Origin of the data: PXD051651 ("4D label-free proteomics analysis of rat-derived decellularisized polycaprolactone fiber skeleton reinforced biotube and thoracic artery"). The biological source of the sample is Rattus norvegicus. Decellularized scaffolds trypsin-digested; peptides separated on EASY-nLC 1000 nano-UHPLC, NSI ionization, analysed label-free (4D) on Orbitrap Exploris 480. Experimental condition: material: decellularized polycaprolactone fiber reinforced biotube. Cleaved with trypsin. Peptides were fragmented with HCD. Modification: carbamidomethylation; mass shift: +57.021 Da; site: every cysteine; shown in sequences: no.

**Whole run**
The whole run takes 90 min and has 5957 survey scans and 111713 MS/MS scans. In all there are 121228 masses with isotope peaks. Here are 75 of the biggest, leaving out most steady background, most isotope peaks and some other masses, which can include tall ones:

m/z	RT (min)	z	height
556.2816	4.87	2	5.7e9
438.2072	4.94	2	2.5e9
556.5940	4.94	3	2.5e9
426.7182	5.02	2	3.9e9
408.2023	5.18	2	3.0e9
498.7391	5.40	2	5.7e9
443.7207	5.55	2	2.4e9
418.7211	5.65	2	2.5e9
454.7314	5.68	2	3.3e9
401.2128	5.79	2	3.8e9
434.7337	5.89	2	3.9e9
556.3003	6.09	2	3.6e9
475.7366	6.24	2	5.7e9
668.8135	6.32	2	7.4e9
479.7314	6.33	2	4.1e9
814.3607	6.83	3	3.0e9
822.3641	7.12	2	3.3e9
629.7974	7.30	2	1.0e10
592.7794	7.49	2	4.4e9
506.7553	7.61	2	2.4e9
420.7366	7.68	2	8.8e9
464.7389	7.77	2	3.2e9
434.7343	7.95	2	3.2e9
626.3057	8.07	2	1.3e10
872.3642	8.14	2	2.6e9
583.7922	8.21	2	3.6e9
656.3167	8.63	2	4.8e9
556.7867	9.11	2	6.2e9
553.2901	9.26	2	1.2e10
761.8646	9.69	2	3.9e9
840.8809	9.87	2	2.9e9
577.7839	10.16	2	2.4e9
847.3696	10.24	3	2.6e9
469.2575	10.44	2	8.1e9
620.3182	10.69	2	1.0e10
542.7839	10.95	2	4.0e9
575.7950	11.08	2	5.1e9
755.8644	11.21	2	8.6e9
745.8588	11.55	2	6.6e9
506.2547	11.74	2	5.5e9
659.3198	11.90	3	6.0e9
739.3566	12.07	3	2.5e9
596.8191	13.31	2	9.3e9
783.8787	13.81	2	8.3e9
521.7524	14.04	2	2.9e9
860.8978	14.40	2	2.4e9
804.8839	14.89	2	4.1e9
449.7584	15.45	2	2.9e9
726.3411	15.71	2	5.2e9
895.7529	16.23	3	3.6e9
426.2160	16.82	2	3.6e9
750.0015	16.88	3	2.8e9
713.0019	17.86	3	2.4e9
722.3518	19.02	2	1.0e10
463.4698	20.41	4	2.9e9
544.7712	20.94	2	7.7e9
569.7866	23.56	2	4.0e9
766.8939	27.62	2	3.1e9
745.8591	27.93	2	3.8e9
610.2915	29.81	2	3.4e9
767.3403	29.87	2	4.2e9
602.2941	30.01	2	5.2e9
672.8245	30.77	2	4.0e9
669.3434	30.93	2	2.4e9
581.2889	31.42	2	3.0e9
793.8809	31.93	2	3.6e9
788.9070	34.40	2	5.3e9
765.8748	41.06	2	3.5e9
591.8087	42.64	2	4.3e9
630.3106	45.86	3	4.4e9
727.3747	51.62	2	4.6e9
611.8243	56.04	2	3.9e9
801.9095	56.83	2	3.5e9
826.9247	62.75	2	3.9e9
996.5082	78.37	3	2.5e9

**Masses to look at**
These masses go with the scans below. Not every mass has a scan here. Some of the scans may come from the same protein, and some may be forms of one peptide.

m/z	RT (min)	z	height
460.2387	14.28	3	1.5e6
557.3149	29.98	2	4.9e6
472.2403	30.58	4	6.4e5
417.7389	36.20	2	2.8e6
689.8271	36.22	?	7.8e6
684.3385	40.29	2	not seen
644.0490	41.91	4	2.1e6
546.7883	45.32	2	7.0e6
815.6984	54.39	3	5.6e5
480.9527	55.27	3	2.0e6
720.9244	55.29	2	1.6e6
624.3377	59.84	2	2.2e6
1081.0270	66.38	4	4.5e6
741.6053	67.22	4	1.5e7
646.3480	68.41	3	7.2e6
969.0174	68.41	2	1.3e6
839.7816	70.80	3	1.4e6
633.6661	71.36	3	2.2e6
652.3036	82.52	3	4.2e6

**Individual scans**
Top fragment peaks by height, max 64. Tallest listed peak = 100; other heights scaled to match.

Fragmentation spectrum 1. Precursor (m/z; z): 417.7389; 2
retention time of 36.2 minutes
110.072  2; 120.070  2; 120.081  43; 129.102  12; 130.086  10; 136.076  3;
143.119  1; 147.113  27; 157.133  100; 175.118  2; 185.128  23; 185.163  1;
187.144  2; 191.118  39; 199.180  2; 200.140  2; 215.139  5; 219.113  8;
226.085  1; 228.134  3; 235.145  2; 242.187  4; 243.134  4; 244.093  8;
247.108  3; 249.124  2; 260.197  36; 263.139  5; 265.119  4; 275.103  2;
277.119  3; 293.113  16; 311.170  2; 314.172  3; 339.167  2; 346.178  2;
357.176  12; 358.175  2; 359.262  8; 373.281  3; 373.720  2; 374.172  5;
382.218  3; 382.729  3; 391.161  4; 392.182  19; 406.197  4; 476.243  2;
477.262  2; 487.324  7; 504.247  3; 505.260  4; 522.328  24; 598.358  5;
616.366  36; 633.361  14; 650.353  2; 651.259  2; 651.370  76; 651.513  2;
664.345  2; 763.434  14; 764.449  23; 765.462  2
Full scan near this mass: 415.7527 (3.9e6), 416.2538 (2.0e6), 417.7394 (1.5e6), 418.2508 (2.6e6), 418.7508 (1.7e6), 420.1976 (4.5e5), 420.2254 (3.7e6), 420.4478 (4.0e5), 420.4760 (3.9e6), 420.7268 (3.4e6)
Ion assignments: imm. F 120.081 | a_2+ 191.118 | y_2+ 260.197 | y_5+ 616.366 | y_1+ 147.113 | y_6+ 763.434 | y_1-H2O+ 129.102 | int. ENI 357.176 | y_1-NH3+ 130.086 | b_2+ 219.113 | y_4+ 487.324 | y_5-H2O+ 598.358 | int. FEN 391.161 | y_2-H2O+ 242.187 | y_3+ 373.281 | y_6++ 382.218 | int. FENI 504.247 | int. ENI-H2O 339.167
Leading candidate: AFENIIK
P(correct): 99%
From: Interferon-induced GTP-binding protein Mx1 (Mx1, P18588)

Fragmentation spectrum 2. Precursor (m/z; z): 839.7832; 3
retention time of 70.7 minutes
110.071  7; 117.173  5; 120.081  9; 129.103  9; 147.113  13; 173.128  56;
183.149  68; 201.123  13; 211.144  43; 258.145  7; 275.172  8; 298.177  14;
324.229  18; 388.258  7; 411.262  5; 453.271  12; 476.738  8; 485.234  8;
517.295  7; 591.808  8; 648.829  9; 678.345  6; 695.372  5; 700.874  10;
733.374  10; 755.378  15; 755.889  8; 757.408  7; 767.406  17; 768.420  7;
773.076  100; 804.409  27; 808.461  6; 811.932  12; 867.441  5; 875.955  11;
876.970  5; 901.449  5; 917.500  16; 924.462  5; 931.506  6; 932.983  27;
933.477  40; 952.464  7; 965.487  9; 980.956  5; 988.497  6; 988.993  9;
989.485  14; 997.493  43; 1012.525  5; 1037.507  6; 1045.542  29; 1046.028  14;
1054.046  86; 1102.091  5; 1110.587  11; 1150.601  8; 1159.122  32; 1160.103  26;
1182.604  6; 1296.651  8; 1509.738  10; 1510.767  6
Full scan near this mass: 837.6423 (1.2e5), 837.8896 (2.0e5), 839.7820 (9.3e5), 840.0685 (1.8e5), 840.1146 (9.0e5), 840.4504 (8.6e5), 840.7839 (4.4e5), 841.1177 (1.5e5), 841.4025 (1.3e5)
Ion assignments: y_20+++ 773.076 | y_18++ 1054.046 | int. LP-CO 183.149 | a_2+ 173.128 | int. LP 211.144 | y_17++ 997.493 | y_16++ M+1 933.477 | y_20++ 1159.122 | y_9+ 1045.542 | y_16++ 932.983 | y_7+ 804.409 | int. LPI 324.229 | y_8+ 917.500 | y_13++ 755.378 | b_3+ 298.177 | y_1+ 147.113 | b_2+ 201.123 | y_14++ 811.932 | int. PILE 453.271 | y_19++ 1110.587 | y_15++ 875.955 | y_13+ 1509.738 | y_6+ 733.374 | y_17-NH3++ 988.993 | y_1-H2O+ 129.103 | y_11++ 648.829 | y_2+ 275.172 | y_11+ 1296.651 | y_10++ 591.808 | y_20-NH3++ 1150.601 | int. LENQ 485.234 | imm. H 110.071 | y_2-NH3+ 258.145 | y_3+ 388.258 | y_4+ 517.295 | y_10+ 1182.604 | y_17-H2O++ 988.497 | int. PILENQ 695.372 | y_19-NH3++ 1102.091 | b_4+ 411.262 | y_16-NH3++ 924.462 | y_15-NH3++ 867.441
Leading candidate: SLPILENQINVNHQIASEELQK
P(correct): 99%
From: Interferon-induced GTP-binding protein Mx1 (Mx1, P18588)

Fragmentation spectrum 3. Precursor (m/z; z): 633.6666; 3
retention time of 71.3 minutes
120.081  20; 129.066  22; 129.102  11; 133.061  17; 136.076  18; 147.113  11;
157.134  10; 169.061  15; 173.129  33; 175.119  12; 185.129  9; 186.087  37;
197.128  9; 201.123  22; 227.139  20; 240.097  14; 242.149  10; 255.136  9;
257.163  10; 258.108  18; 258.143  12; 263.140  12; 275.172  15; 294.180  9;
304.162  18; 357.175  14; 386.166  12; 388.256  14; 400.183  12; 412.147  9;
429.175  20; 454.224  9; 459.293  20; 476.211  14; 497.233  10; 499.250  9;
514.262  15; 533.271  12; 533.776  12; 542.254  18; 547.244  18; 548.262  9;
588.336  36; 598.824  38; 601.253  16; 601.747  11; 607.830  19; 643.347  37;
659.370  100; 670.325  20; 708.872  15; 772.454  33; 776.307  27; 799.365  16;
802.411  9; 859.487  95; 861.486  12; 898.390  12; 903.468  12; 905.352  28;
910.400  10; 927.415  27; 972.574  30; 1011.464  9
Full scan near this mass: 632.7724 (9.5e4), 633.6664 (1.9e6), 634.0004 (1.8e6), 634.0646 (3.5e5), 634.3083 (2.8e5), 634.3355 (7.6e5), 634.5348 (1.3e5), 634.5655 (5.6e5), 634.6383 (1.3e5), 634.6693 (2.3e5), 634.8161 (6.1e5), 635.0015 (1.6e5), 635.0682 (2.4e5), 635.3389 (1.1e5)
Ion assignments: y_6+ 659.370 | y_8+ 859.487 | b_2+ 186.087 | y_5+ 588.336 | int. LS-CO 173.129 | y_7+ 772.454 | y_9+ 972.574 | b_8+ 927.415 | int. LS 201.123 | b_6+ 670.325 | b_4+ 429.175 | y_4+ 459.293 | int. QE 258.108 | b_5+ 542.254 | b_7+ 799.365 | b_2-NH3+ 169.061 | y_2+ 275.172 | a_5+ 514.262 | int. QE-H2O 240.097 | int. QDI 357.175 | y_3+ 388.256 | y_2-NH3+ 258.143 | int. QEQ 386.166 | y_1+ 147.113 | y_1-H2O+ 129.102 | int. LA-CO 157.134 | b_8-NH3+ 910.400 | int. IQ 242.149 | y_2-H2O+ 257.163 | b_4-NH3+ 412.147 | int. LA 185.129 | int. IQEQ 499.250
Leading candidate: GQQDIQEQLSLAEALQK
P(correct): 99%
From: Interferon-induced GTP-binding protein Mx1 (Mx1, P18588) (or a close relative)

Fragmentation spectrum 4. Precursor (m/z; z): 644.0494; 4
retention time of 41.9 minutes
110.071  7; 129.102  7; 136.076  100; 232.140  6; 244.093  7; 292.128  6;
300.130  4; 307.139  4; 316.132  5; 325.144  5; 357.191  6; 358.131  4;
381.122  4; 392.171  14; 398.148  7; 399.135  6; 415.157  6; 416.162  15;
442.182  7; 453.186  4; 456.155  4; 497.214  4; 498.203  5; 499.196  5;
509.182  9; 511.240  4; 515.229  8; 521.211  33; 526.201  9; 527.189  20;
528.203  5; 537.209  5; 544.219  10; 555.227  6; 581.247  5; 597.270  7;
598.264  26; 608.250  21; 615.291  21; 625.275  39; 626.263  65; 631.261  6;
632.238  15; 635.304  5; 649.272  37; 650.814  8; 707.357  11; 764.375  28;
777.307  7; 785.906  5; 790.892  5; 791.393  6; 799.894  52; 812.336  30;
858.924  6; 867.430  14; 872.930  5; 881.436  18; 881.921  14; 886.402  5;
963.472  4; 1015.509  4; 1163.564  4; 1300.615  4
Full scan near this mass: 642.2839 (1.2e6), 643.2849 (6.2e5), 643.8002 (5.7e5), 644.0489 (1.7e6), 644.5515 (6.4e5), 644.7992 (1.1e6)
Ion assignments: imm. Y 136.076 | b_14++ 799.894 | y_5+ 649.272 | y_4+ 521.211 | y_6+ 812.336 | b_13++ 764.375 | b_15++ 881.436 | y_5-NH3+ 632.238 | y_3+ 392.171 | b_12++ 707.357 | b_11++ 650.814 | imm. H 110.071 | b_14-NH3++ 791.393 | y_5-H2O+ 631.261 | int. YQ 292.128 | y_2+ 232.140 | y_5-H2O++ 316.132 | b_14-H2O++ 790.892 | y_5++ 325.144 | b_11+ 1300.615 | b_10+ 1163.564
Leading candidate: KELTTTEMTQHLNAYYQECGR
P(correct): 99%
From: Interferon-induced GTP-binding protein Mx1 (Mx1, P18588)

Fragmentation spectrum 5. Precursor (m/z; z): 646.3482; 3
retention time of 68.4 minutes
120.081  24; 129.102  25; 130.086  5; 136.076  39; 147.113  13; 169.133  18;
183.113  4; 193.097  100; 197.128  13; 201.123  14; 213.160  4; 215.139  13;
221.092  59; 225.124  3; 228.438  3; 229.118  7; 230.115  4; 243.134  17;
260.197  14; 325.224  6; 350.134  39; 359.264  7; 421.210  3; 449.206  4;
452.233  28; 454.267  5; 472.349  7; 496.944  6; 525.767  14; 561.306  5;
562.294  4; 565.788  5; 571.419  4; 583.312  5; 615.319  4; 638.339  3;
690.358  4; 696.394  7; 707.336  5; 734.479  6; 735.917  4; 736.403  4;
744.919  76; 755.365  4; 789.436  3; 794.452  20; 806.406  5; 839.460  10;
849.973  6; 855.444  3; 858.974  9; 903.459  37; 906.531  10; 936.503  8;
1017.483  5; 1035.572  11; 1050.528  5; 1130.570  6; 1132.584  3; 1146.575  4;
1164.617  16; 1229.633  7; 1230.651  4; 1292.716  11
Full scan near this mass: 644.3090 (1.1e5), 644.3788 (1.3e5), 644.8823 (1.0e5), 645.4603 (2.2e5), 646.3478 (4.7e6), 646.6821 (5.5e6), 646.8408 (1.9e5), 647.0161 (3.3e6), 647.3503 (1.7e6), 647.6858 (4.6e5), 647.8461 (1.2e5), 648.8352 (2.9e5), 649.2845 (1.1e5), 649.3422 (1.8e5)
Ion assignments: a_2+ 193.097 | y_13++ 744.919 | b_2+ 221.092 | b_3+ 350.134 | imm. Y 136.076 | y_1-H2O+ 129.102 | y_14++ 794.452 | int. VP-CO 169.133 | y_10+ 1164.617 | int. EV-CO 201.123 | y_2+ 260.197 | int. VP 197.128 | y_1+ 147.113 | y_9+ 1035.572 | y_11+ 1292.716 | y_8+ 906.531 | y_15++ 858.974 | int. EV 229.118 | y_3+ 359.264 | y_4+ 472.349 | y_12++ 696.394 | y_6+ 734.479 | y_15-H2O++ 849.973 | int. PVK 325.224 | y_1-NH3+ 130.086 | int. PVKE 454.267 | int. PVKEE 583.312 | y_13-NH3++ 736.403 | b_4+ 449.206 | y_5+ 571.419 | y_13-H2O++ 735.917 | int. VL 213.160 | a_4+ 421.210 | y_11-NH3++ 638.339
Leading candidate: GYEVPVKEEGDYVLVLK
P(correct): 99%
From: Malectin (Mlec, Q5FVQ4)

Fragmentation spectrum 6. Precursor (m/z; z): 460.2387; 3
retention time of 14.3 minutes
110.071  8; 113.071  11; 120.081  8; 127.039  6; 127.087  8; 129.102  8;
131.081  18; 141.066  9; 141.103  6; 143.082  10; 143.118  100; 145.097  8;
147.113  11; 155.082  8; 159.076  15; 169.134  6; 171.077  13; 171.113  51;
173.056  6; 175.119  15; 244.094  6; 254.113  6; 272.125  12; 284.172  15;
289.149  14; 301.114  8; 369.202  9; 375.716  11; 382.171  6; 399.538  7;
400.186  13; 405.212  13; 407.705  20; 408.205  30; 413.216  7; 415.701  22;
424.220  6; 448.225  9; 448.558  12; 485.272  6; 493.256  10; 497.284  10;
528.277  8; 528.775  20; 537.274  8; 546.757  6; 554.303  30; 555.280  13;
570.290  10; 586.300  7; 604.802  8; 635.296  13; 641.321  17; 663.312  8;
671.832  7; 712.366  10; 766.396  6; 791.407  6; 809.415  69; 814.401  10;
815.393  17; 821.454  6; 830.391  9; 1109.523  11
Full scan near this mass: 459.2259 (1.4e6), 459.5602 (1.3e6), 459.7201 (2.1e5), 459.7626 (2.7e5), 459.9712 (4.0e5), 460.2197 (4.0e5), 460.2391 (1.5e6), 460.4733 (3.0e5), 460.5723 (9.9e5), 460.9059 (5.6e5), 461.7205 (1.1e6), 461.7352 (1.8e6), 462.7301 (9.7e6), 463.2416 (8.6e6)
Ion assignments: a_2+ 143.118 | y_7+ 809.415 | b_2+ 171.113 | y_5+ 641.321 | y_2+ 284.172 | y_7++ 405.212 | int. VGDQ 400.186 | int. VGD 272.125 | y_10+ 1109.523 | y_1+ 147.113 | y_6+ 712.366 | b_6+ 570.290 | int. PADIEH 663.312 | y_11++ 604.802 | imm. H 110.071 | y_1-H2O+ 129.102 | int. GDQ 301.114 | y_3+ 413.216 | y_7-H2O+ 791.407 | b_5-H2O+ 424.220 | y_10-NH3++ 546.757
Leading candidate: VAVGDQPADIEHK
P(correct): 99%
From: Interferon-induced GTP-binding protein Mx1 (Mx1, P18588)

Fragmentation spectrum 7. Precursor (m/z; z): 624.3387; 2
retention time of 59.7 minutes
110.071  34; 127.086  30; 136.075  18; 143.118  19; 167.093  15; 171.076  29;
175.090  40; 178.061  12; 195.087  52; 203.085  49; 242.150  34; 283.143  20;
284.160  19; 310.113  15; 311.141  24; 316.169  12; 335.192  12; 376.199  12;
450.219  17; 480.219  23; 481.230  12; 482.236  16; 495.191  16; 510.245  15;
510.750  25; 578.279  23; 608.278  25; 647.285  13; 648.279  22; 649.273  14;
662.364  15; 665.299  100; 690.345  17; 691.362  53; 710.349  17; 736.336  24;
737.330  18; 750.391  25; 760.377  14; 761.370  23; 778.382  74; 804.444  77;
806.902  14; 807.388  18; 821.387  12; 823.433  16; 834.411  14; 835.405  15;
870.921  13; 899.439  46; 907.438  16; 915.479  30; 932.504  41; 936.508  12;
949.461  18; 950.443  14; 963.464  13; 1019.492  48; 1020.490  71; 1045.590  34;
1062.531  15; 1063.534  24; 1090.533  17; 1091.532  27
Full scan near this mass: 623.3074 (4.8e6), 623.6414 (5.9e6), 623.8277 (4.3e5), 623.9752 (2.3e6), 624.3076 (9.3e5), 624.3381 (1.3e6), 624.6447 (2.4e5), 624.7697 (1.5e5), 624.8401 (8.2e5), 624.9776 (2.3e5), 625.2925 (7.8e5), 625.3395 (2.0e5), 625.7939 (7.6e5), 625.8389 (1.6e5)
Ion assignments: y_7+ 804.444 | y_6+ 691.362 | b_2+ 203.085 | y_8+ 932.504 | a_2+ 175.090 | y_9+ 1045.590 | y_8-NH3+ 915.479 | y_5+ 578.279 | y_4+ 450.219 | b_3+ 316.169 | y_3+ 335.192
Leading candidate: AMLQLLQDTSK
P(correct): 99%
From: Interferon-induced GTP-binding protein Mx1 (Mx1, P18588)

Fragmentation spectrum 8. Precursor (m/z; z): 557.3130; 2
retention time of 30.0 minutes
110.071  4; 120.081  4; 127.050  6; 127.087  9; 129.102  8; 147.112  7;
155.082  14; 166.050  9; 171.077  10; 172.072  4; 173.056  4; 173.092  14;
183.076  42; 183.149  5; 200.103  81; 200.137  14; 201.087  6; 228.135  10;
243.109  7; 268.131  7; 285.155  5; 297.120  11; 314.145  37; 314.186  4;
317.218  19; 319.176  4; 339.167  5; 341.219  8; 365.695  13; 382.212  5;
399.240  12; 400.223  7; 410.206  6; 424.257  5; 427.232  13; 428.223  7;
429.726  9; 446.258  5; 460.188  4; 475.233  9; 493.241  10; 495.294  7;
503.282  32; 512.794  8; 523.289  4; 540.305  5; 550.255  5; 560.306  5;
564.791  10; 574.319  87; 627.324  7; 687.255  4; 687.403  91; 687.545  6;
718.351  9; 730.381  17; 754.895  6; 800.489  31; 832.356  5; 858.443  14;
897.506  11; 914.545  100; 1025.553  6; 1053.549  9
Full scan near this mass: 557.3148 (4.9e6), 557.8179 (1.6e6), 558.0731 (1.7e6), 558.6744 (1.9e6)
Ion assignments: y_7+ 687.403 | y_6+ 574.319 | b_2+ 200.103 | b_2-NH3+ 183.076 | b_3+ 314.145 | y_5+ 503.282 | y_8+ 800.489 | y_3+ 317.218 | int. NL-CO 200.137 | b_4+ 427.232 | b_3-NH3+ 297.120 | y_9-NH3+ 897.506 | int. NL 228.135 | y_1-H2O+ 129.102 | y_10-H2O++ 512.794 | int. NLI 341.219 | int. QN 243.109 | y_1+ 147.112 | b_4-NH3+ 410.206 | y_10-NH3+ 1025.553 | y_4+ 446.258 | b_5-NH3+ 523.289
Leading candidate: AQNLIAGEGLK
P(correct): 90%
From: Interferon-induced GTP-binding protein Mx1 (Mx1, P18588)

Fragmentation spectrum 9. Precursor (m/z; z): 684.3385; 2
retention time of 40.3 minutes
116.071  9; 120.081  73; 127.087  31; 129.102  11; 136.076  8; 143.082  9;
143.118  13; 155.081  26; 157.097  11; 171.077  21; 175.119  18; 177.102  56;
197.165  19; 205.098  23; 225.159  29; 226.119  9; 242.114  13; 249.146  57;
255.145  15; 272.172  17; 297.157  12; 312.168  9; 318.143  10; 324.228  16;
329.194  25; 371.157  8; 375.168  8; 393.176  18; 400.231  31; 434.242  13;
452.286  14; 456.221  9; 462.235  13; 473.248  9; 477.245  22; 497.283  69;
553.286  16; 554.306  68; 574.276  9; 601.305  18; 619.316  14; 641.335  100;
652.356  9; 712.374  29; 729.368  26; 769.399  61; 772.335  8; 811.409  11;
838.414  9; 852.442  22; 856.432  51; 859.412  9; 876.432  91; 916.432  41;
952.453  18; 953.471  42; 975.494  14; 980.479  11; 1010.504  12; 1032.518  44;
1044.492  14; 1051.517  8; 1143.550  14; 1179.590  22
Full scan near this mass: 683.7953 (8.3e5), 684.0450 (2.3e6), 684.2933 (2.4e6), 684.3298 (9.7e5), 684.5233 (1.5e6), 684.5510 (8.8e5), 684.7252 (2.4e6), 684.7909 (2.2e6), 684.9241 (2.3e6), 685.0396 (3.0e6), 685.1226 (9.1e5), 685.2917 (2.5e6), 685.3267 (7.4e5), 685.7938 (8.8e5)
Ion assignments: y_7+ 876.432 | imm. F 120.081 | y_9+ 1032.518 | y_6+ 729.368 | y_10+ 1179.590 | b_2-H2O+ 171.077 | b_4+ 393.176 | y_5+ 601.305 | y_1+ 175.119 | y_2+ 272.172 | y_2-NH3+ 255.145 | y_8+ 975.494 | b_3-H2O+ 318.143 | y_4-NH3+ 456.221 | y_4+ 473.248 | y_7-NH3+ 859.412 | b_4-H2O+ 375.168
Leading candidate: STFGVFQQNSPR
P(correct): 99%
From: a variant or close relative of Interferon-induced GTP-binding protein Mx1 (Mx1, P18588)

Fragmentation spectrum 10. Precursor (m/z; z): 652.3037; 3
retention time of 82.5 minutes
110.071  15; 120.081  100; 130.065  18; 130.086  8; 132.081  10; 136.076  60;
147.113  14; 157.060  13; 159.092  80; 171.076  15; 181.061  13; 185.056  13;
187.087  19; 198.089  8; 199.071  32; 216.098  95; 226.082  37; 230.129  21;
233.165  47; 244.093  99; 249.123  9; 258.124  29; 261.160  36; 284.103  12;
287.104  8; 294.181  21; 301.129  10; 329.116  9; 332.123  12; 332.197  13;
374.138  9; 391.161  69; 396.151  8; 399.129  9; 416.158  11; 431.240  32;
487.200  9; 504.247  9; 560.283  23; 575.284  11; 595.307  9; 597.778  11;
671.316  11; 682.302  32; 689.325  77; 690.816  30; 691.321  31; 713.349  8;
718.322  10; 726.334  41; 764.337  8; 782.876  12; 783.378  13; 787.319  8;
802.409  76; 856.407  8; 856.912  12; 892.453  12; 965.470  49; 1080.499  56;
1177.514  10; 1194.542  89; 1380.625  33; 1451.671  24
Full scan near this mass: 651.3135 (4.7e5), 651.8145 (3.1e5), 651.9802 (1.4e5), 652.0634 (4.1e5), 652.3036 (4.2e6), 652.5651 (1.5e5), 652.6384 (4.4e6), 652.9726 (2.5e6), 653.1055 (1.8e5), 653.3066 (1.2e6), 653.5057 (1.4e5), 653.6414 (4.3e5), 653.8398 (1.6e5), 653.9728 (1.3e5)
Ion assignments: imm. F 120.081 | b_2+ 244.093 | a_2+ 216.098 | y_9+ 1194.542 | imm. W 159.092 | y_5+ 689.325 | y_6+ 802.409 | b_3+ 391.161 | imm. Y 136.076 | y_8+ 1080.499 | y_7+ 965.470 | int. FL-CO 233.165 | y_11++ 726.334 | b_2-H2O+ 226.082 | int. FL 261.160 | y_10+ 1380.625 | y_10-NH3++ 682.302 | y_3+ 431.240 | y_10++ M+1 691.321 | y_10++ 690.816 | int. AW 258.124 | y_11+ 1451.671 | y_4+ 560.283 | int. AW-CO 230.129 | y_2+ 294.181 | imm. H 110.071 | y_1+ 147.113 | y_12++ M+1 783.378 | int. FLA 332.197 | y_13++ M+1 856.912 | y_12++ 782.876 | y_9++ 597.778 | b_5+ 575.284 | y_5-H2O+ 671.316 | int. WND 416.158 | int. WN 301.129 | y_9-NH3+ 1177.514 | b_3-NH3+ 374.138 | b_4+ 504.247 | y_1-NH3+ 130.086 | int. EEH 396.151 | y_13++ 856.407
Leading candidate: NEFLAWNDYIEEHFK
P(correct): 99%
From: Interferon-induced GTP-binding protein Mx1 (Mx1, P18588)

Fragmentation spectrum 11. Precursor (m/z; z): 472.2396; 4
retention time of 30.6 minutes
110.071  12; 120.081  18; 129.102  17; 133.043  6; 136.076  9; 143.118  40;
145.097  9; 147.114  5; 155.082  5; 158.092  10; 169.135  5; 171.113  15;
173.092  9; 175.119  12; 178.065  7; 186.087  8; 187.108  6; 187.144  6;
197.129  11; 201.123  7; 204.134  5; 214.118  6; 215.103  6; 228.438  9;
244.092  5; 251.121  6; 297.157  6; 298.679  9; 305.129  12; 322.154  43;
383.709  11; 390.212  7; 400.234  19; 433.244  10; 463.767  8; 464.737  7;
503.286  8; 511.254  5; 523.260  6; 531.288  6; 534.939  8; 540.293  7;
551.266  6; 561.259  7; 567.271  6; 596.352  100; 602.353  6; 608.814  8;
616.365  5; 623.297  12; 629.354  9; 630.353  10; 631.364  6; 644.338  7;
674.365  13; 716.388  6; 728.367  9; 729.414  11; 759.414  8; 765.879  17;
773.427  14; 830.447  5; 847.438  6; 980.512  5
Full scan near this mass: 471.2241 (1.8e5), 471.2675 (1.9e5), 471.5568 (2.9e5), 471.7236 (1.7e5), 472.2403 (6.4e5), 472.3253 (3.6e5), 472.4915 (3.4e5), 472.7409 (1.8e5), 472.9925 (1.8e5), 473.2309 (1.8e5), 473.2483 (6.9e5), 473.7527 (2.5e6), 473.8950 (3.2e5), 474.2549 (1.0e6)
Ion assignments: a_2+ 143.118 | imm. F 120.081 | y_14++ 765.879 | b_2+ 171.113 | y_1+ 175.119 | imm. H 110.071 | y_6++ 383.709 | y_1-NH3+ 158.092 | y_7++ 433.244 | y_13-H2O++ 728.367 | y_5+ 629.354 | int. AGG 186.087 | y_10++ 608.814 | y_9++ 540.293 | y_11++ 644.338 | y_9-H2O++ 531.288 | int. GGE 244.092 | y_8+ 980.512
Leading candidate: AVNAGGEAHVDVHGIHFR
P(correct): 99%
From: Malectin (Mlec, Q5FVQ4)

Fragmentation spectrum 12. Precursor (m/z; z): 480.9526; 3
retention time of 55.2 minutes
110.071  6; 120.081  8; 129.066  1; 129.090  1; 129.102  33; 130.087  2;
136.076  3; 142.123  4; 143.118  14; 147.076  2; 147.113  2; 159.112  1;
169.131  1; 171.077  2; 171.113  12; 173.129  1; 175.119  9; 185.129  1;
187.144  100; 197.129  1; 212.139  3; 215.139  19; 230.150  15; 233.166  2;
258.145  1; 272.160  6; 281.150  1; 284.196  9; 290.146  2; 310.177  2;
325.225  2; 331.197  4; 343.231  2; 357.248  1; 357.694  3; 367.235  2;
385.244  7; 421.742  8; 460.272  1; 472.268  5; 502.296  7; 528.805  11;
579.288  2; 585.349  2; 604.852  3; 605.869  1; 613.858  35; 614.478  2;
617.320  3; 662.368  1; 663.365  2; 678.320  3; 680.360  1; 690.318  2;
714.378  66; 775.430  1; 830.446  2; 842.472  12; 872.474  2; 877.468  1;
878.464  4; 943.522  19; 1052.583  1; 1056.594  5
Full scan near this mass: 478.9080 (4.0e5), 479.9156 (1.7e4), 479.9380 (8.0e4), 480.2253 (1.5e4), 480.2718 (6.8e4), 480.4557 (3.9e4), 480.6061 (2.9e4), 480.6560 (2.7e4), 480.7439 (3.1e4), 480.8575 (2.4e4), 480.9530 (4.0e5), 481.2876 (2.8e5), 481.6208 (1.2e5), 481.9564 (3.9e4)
Ion assignments: a_2+ 187.144 | y_6+ 714.378 | y_11++ 613.858 | y_8+ 943.522 | b_2+ 215.139 | int. TK 230.150 | int. IG-CO 143.118 | y_7+ 842.472 | int. IG 171.113 | y_9++ 528.805 | int. IGI 284.196 | y_1+ 175.119 | y_7++ 421.742 | y_4+ 502.296 | b_4+ 385.244 | b_3+ 272.160 | y_9+ 1056.594 | y_8++ 472.268 | y_11-H2O++ 604.852 | y_6++ 357.694 | int. TK-H2O 212.139 | y_5+ 617.320 | y_10++ 585.349 | y_2+ 290.146 | b_4-H2O+ 367.235 | int. LTK-H2O 325.225 | int. LTK 343.231 | b_2-H2O+ 197.129 | a_4+ 357.248
Leading candidate: TIGILTKPDLVDR
P(correct): 99%
From: Interferon-induced GTP-binding protein Mx1 (Mx1, P18588) (or a close relative)

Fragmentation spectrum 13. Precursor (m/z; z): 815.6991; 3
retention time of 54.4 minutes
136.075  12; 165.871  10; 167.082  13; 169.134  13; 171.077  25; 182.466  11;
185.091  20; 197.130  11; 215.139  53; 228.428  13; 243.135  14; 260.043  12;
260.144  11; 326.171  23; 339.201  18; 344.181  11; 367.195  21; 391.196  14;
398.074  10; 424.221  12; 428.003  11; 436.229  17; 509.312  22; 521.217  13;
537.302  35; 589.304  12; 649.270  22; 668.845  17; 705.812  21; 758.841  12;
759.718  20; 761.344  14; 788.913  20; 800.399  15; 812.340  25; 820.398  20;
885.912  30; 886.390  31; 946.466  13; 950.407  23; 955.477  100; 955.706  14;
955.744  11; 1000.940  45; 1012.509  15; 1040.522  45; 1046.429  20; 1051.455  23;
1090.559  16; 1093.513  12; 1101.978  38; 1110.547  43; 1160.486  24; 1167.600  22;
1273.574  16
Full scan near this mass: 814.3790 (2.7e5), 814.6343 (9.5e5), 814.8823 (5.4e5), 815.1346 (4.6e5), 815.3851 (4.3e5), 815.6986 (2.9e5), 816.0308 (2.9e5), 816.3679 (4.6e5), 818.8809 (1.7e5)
Relative to scan 4, this peptide measures about 128.09 Da lighter. Shared peaks include that scan's y_4+, y_5+ and y_6+.
Ion assignments: a_2+ 215.139 | y_16++ 1000.940 | y_18++ 1101.978 | y_6+ 812.340 | y_9+ 1160.486 | b_3-H2O+ 326.171 | y_17++ 1051.455 | y_15++ 950.407 | y_5+ 649.270 | y_11++ 705.812 | y_8+ 1046.429 | int. HLNA 436.229 | y_10+ 1273.574 | b_2+ 243.135 | y_12-NH3++ 761.344 | y_4+ 521.217 | imm. Y 136.075 | b_3+ 344.181
Leading candidate: ELTTTEMTQHLNAYYQECGR
P(correct): 99%
From: Interferon-induced GTP-binding protein Mx1 (Mx1, P18588)

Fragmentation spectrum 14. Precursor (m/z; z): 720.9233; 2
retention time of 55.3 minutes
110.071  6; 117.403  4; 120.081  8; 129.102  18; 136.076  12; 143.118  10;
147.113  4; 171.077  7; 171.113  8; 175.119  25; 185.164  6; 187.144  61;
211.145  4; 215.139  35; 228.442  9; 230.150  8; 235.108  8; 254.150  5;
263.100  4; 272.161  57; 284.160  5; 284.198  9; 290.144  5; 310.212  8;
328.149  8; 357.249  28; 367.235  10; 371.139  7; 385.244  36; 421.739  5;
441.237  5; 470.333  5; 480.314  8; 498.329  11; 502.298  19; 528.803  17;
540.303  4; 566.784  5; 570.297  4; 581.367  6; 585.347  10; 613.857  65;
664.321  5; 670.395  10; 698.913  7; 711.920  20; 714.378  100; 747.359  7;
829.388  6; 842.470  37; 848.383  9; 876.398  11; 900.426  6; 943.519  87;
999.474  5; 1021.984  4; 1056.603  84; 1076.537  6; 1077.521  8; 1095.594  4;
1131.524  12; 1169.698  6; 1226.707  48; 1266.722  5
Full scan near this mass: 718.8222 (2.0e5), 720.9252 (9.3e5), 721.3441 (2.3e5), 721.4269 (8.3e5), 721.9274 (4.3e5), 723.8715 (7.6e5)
Same neutral mass as scan 12, in a different charge state and at about the same time. The peaks in common include scan 12's y_6+, y_7+, y_7++, y_8+, y_9+, y_9++, y_10++ and y_11++.
Ion assignments: y_6+ 714.378 | y_8+ 943.519 | y_9+ 1056.603 | y_11++ 613.857 | a_2+ 187.144 | b_3+ 272.161 | y_11+ 1226.707 | y_7+ 842.470 | b_4+ 385.244 | b_2+ 215.139 | a_4+ 357.249 | y_1+ 175.119 | precursor-H2O++ 711.920 | y_4+ 502.298 | y_9++ 528.803 | b_5+ 498.329 | y_12++ 670.395 | int. IG-CO 143.118 | b_4-H2O+ 367.235 | y_10++ 585.347 | int. IGI 284.198 | int. IG 171.113 | b_5-H2O+ 480.314 | int. TK 230.150 | y_10+ 1169.698 | b_6-H2O+ 581.367 | y_7++ 421.739 | b_3-H2O+ 254.150 | b_12+ 1266.722 | y_2+ 290.144 | a_5+ 470.333
Leading candidate: TIGILTKPDLVDR
P(correct): 99%
From: Interferon-induced GTP-binding protein Mx1 (Mx1, P18588) (or a close relative)

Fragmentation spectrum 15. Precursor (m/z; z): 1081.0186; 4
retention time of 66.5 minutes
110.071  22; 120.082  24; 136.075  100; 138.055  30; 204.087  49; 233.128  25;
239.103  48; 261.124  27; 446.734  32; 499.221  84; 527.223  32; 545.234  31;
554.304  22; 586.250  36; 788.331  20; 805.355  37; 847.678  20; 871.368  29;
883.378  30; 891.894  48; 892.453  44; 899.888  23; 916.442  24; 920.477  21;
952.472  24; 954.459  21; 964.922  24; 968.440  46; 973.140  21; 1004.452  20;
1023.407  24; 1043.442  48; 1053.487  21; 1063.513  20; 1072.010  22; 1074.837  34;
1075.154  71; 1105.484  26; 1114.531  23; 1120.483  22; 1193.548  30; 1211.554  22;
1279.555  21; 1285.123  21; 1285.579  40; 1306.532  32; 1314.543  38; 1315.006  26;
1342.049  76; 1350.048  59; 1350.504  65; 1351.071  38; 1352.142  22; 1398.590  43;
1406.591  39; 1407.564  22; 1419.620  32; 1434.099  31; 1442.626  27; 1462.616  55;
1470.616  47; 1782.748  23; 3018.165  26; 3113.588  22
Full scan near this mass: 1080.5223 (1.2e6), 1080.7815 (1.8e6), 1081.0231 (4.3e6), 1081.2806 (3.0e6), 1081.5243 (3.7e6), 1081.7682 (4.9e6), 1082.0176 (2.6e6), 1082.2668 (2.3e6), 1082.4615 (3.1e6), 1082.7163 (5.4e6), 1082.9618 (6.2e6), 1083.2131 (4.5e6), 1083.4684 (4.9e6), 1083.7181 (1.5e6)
Ion assignments: nothing assigned
Leading candidate: unknown

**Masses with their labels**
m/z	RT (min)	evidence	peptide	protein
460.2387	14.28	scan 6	VAVGDQPADIEHK	Mx1
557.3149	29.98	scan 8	AQNLIAGEGLK	Mx1
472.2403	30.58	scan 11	AVNAGGEAHVDVHGIHFR	Mlec
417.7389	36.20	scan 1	AFENIIK	Mx1
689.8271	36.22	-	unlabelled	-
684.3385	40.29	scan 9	STFGVFQQNSPR	a variant or close relative of Mx1
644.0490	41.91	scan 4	KELTTTEMTQHLNAYYQECGR	Mx1
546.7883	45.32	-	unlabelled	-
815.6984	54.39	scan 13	ELTTTEMTQHLNAYYQECGR	Mx1
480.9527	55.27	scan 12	TIGILTKPDLVDR	Mx1 (or a close relative)
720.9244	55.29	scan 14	TIGILTKPDLVDR	Mx1 (or a close relative)
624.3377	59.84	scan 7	AMLQLLQDTSK	Mx1
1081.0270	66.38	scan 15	unlabelled	-
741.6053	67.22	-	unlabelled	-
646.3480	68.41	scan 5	GYEVPVKEEGDYVLVLK	Mlec
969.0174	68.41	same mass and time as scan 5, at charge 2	GYEVPVKEEGDYVLVLK	Mlec
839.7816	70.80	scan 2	SLPILENQINVNHQIASEELQK	Mx1
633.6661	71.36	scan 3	GQQDIQEQLSLAEALQK	Mx1 (or a close relative)
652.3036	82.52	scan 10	NEFLAWNDYIEEHFK	Mx1

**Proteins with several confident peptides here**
- Scans 1, 2, 3, 4, 6, 7, 8, 9, 10, 12, 13 and 14: 11 peptides of Interferon-induced GTP-binding protein Mx1 (Mx1, P18588) or of its close relatives.
- Scans 5 and 11: 2 peptides of Malectin (Mlec, Q5FVQ4). These scans cover residues 50-67 and 109-125 of its 291 residues.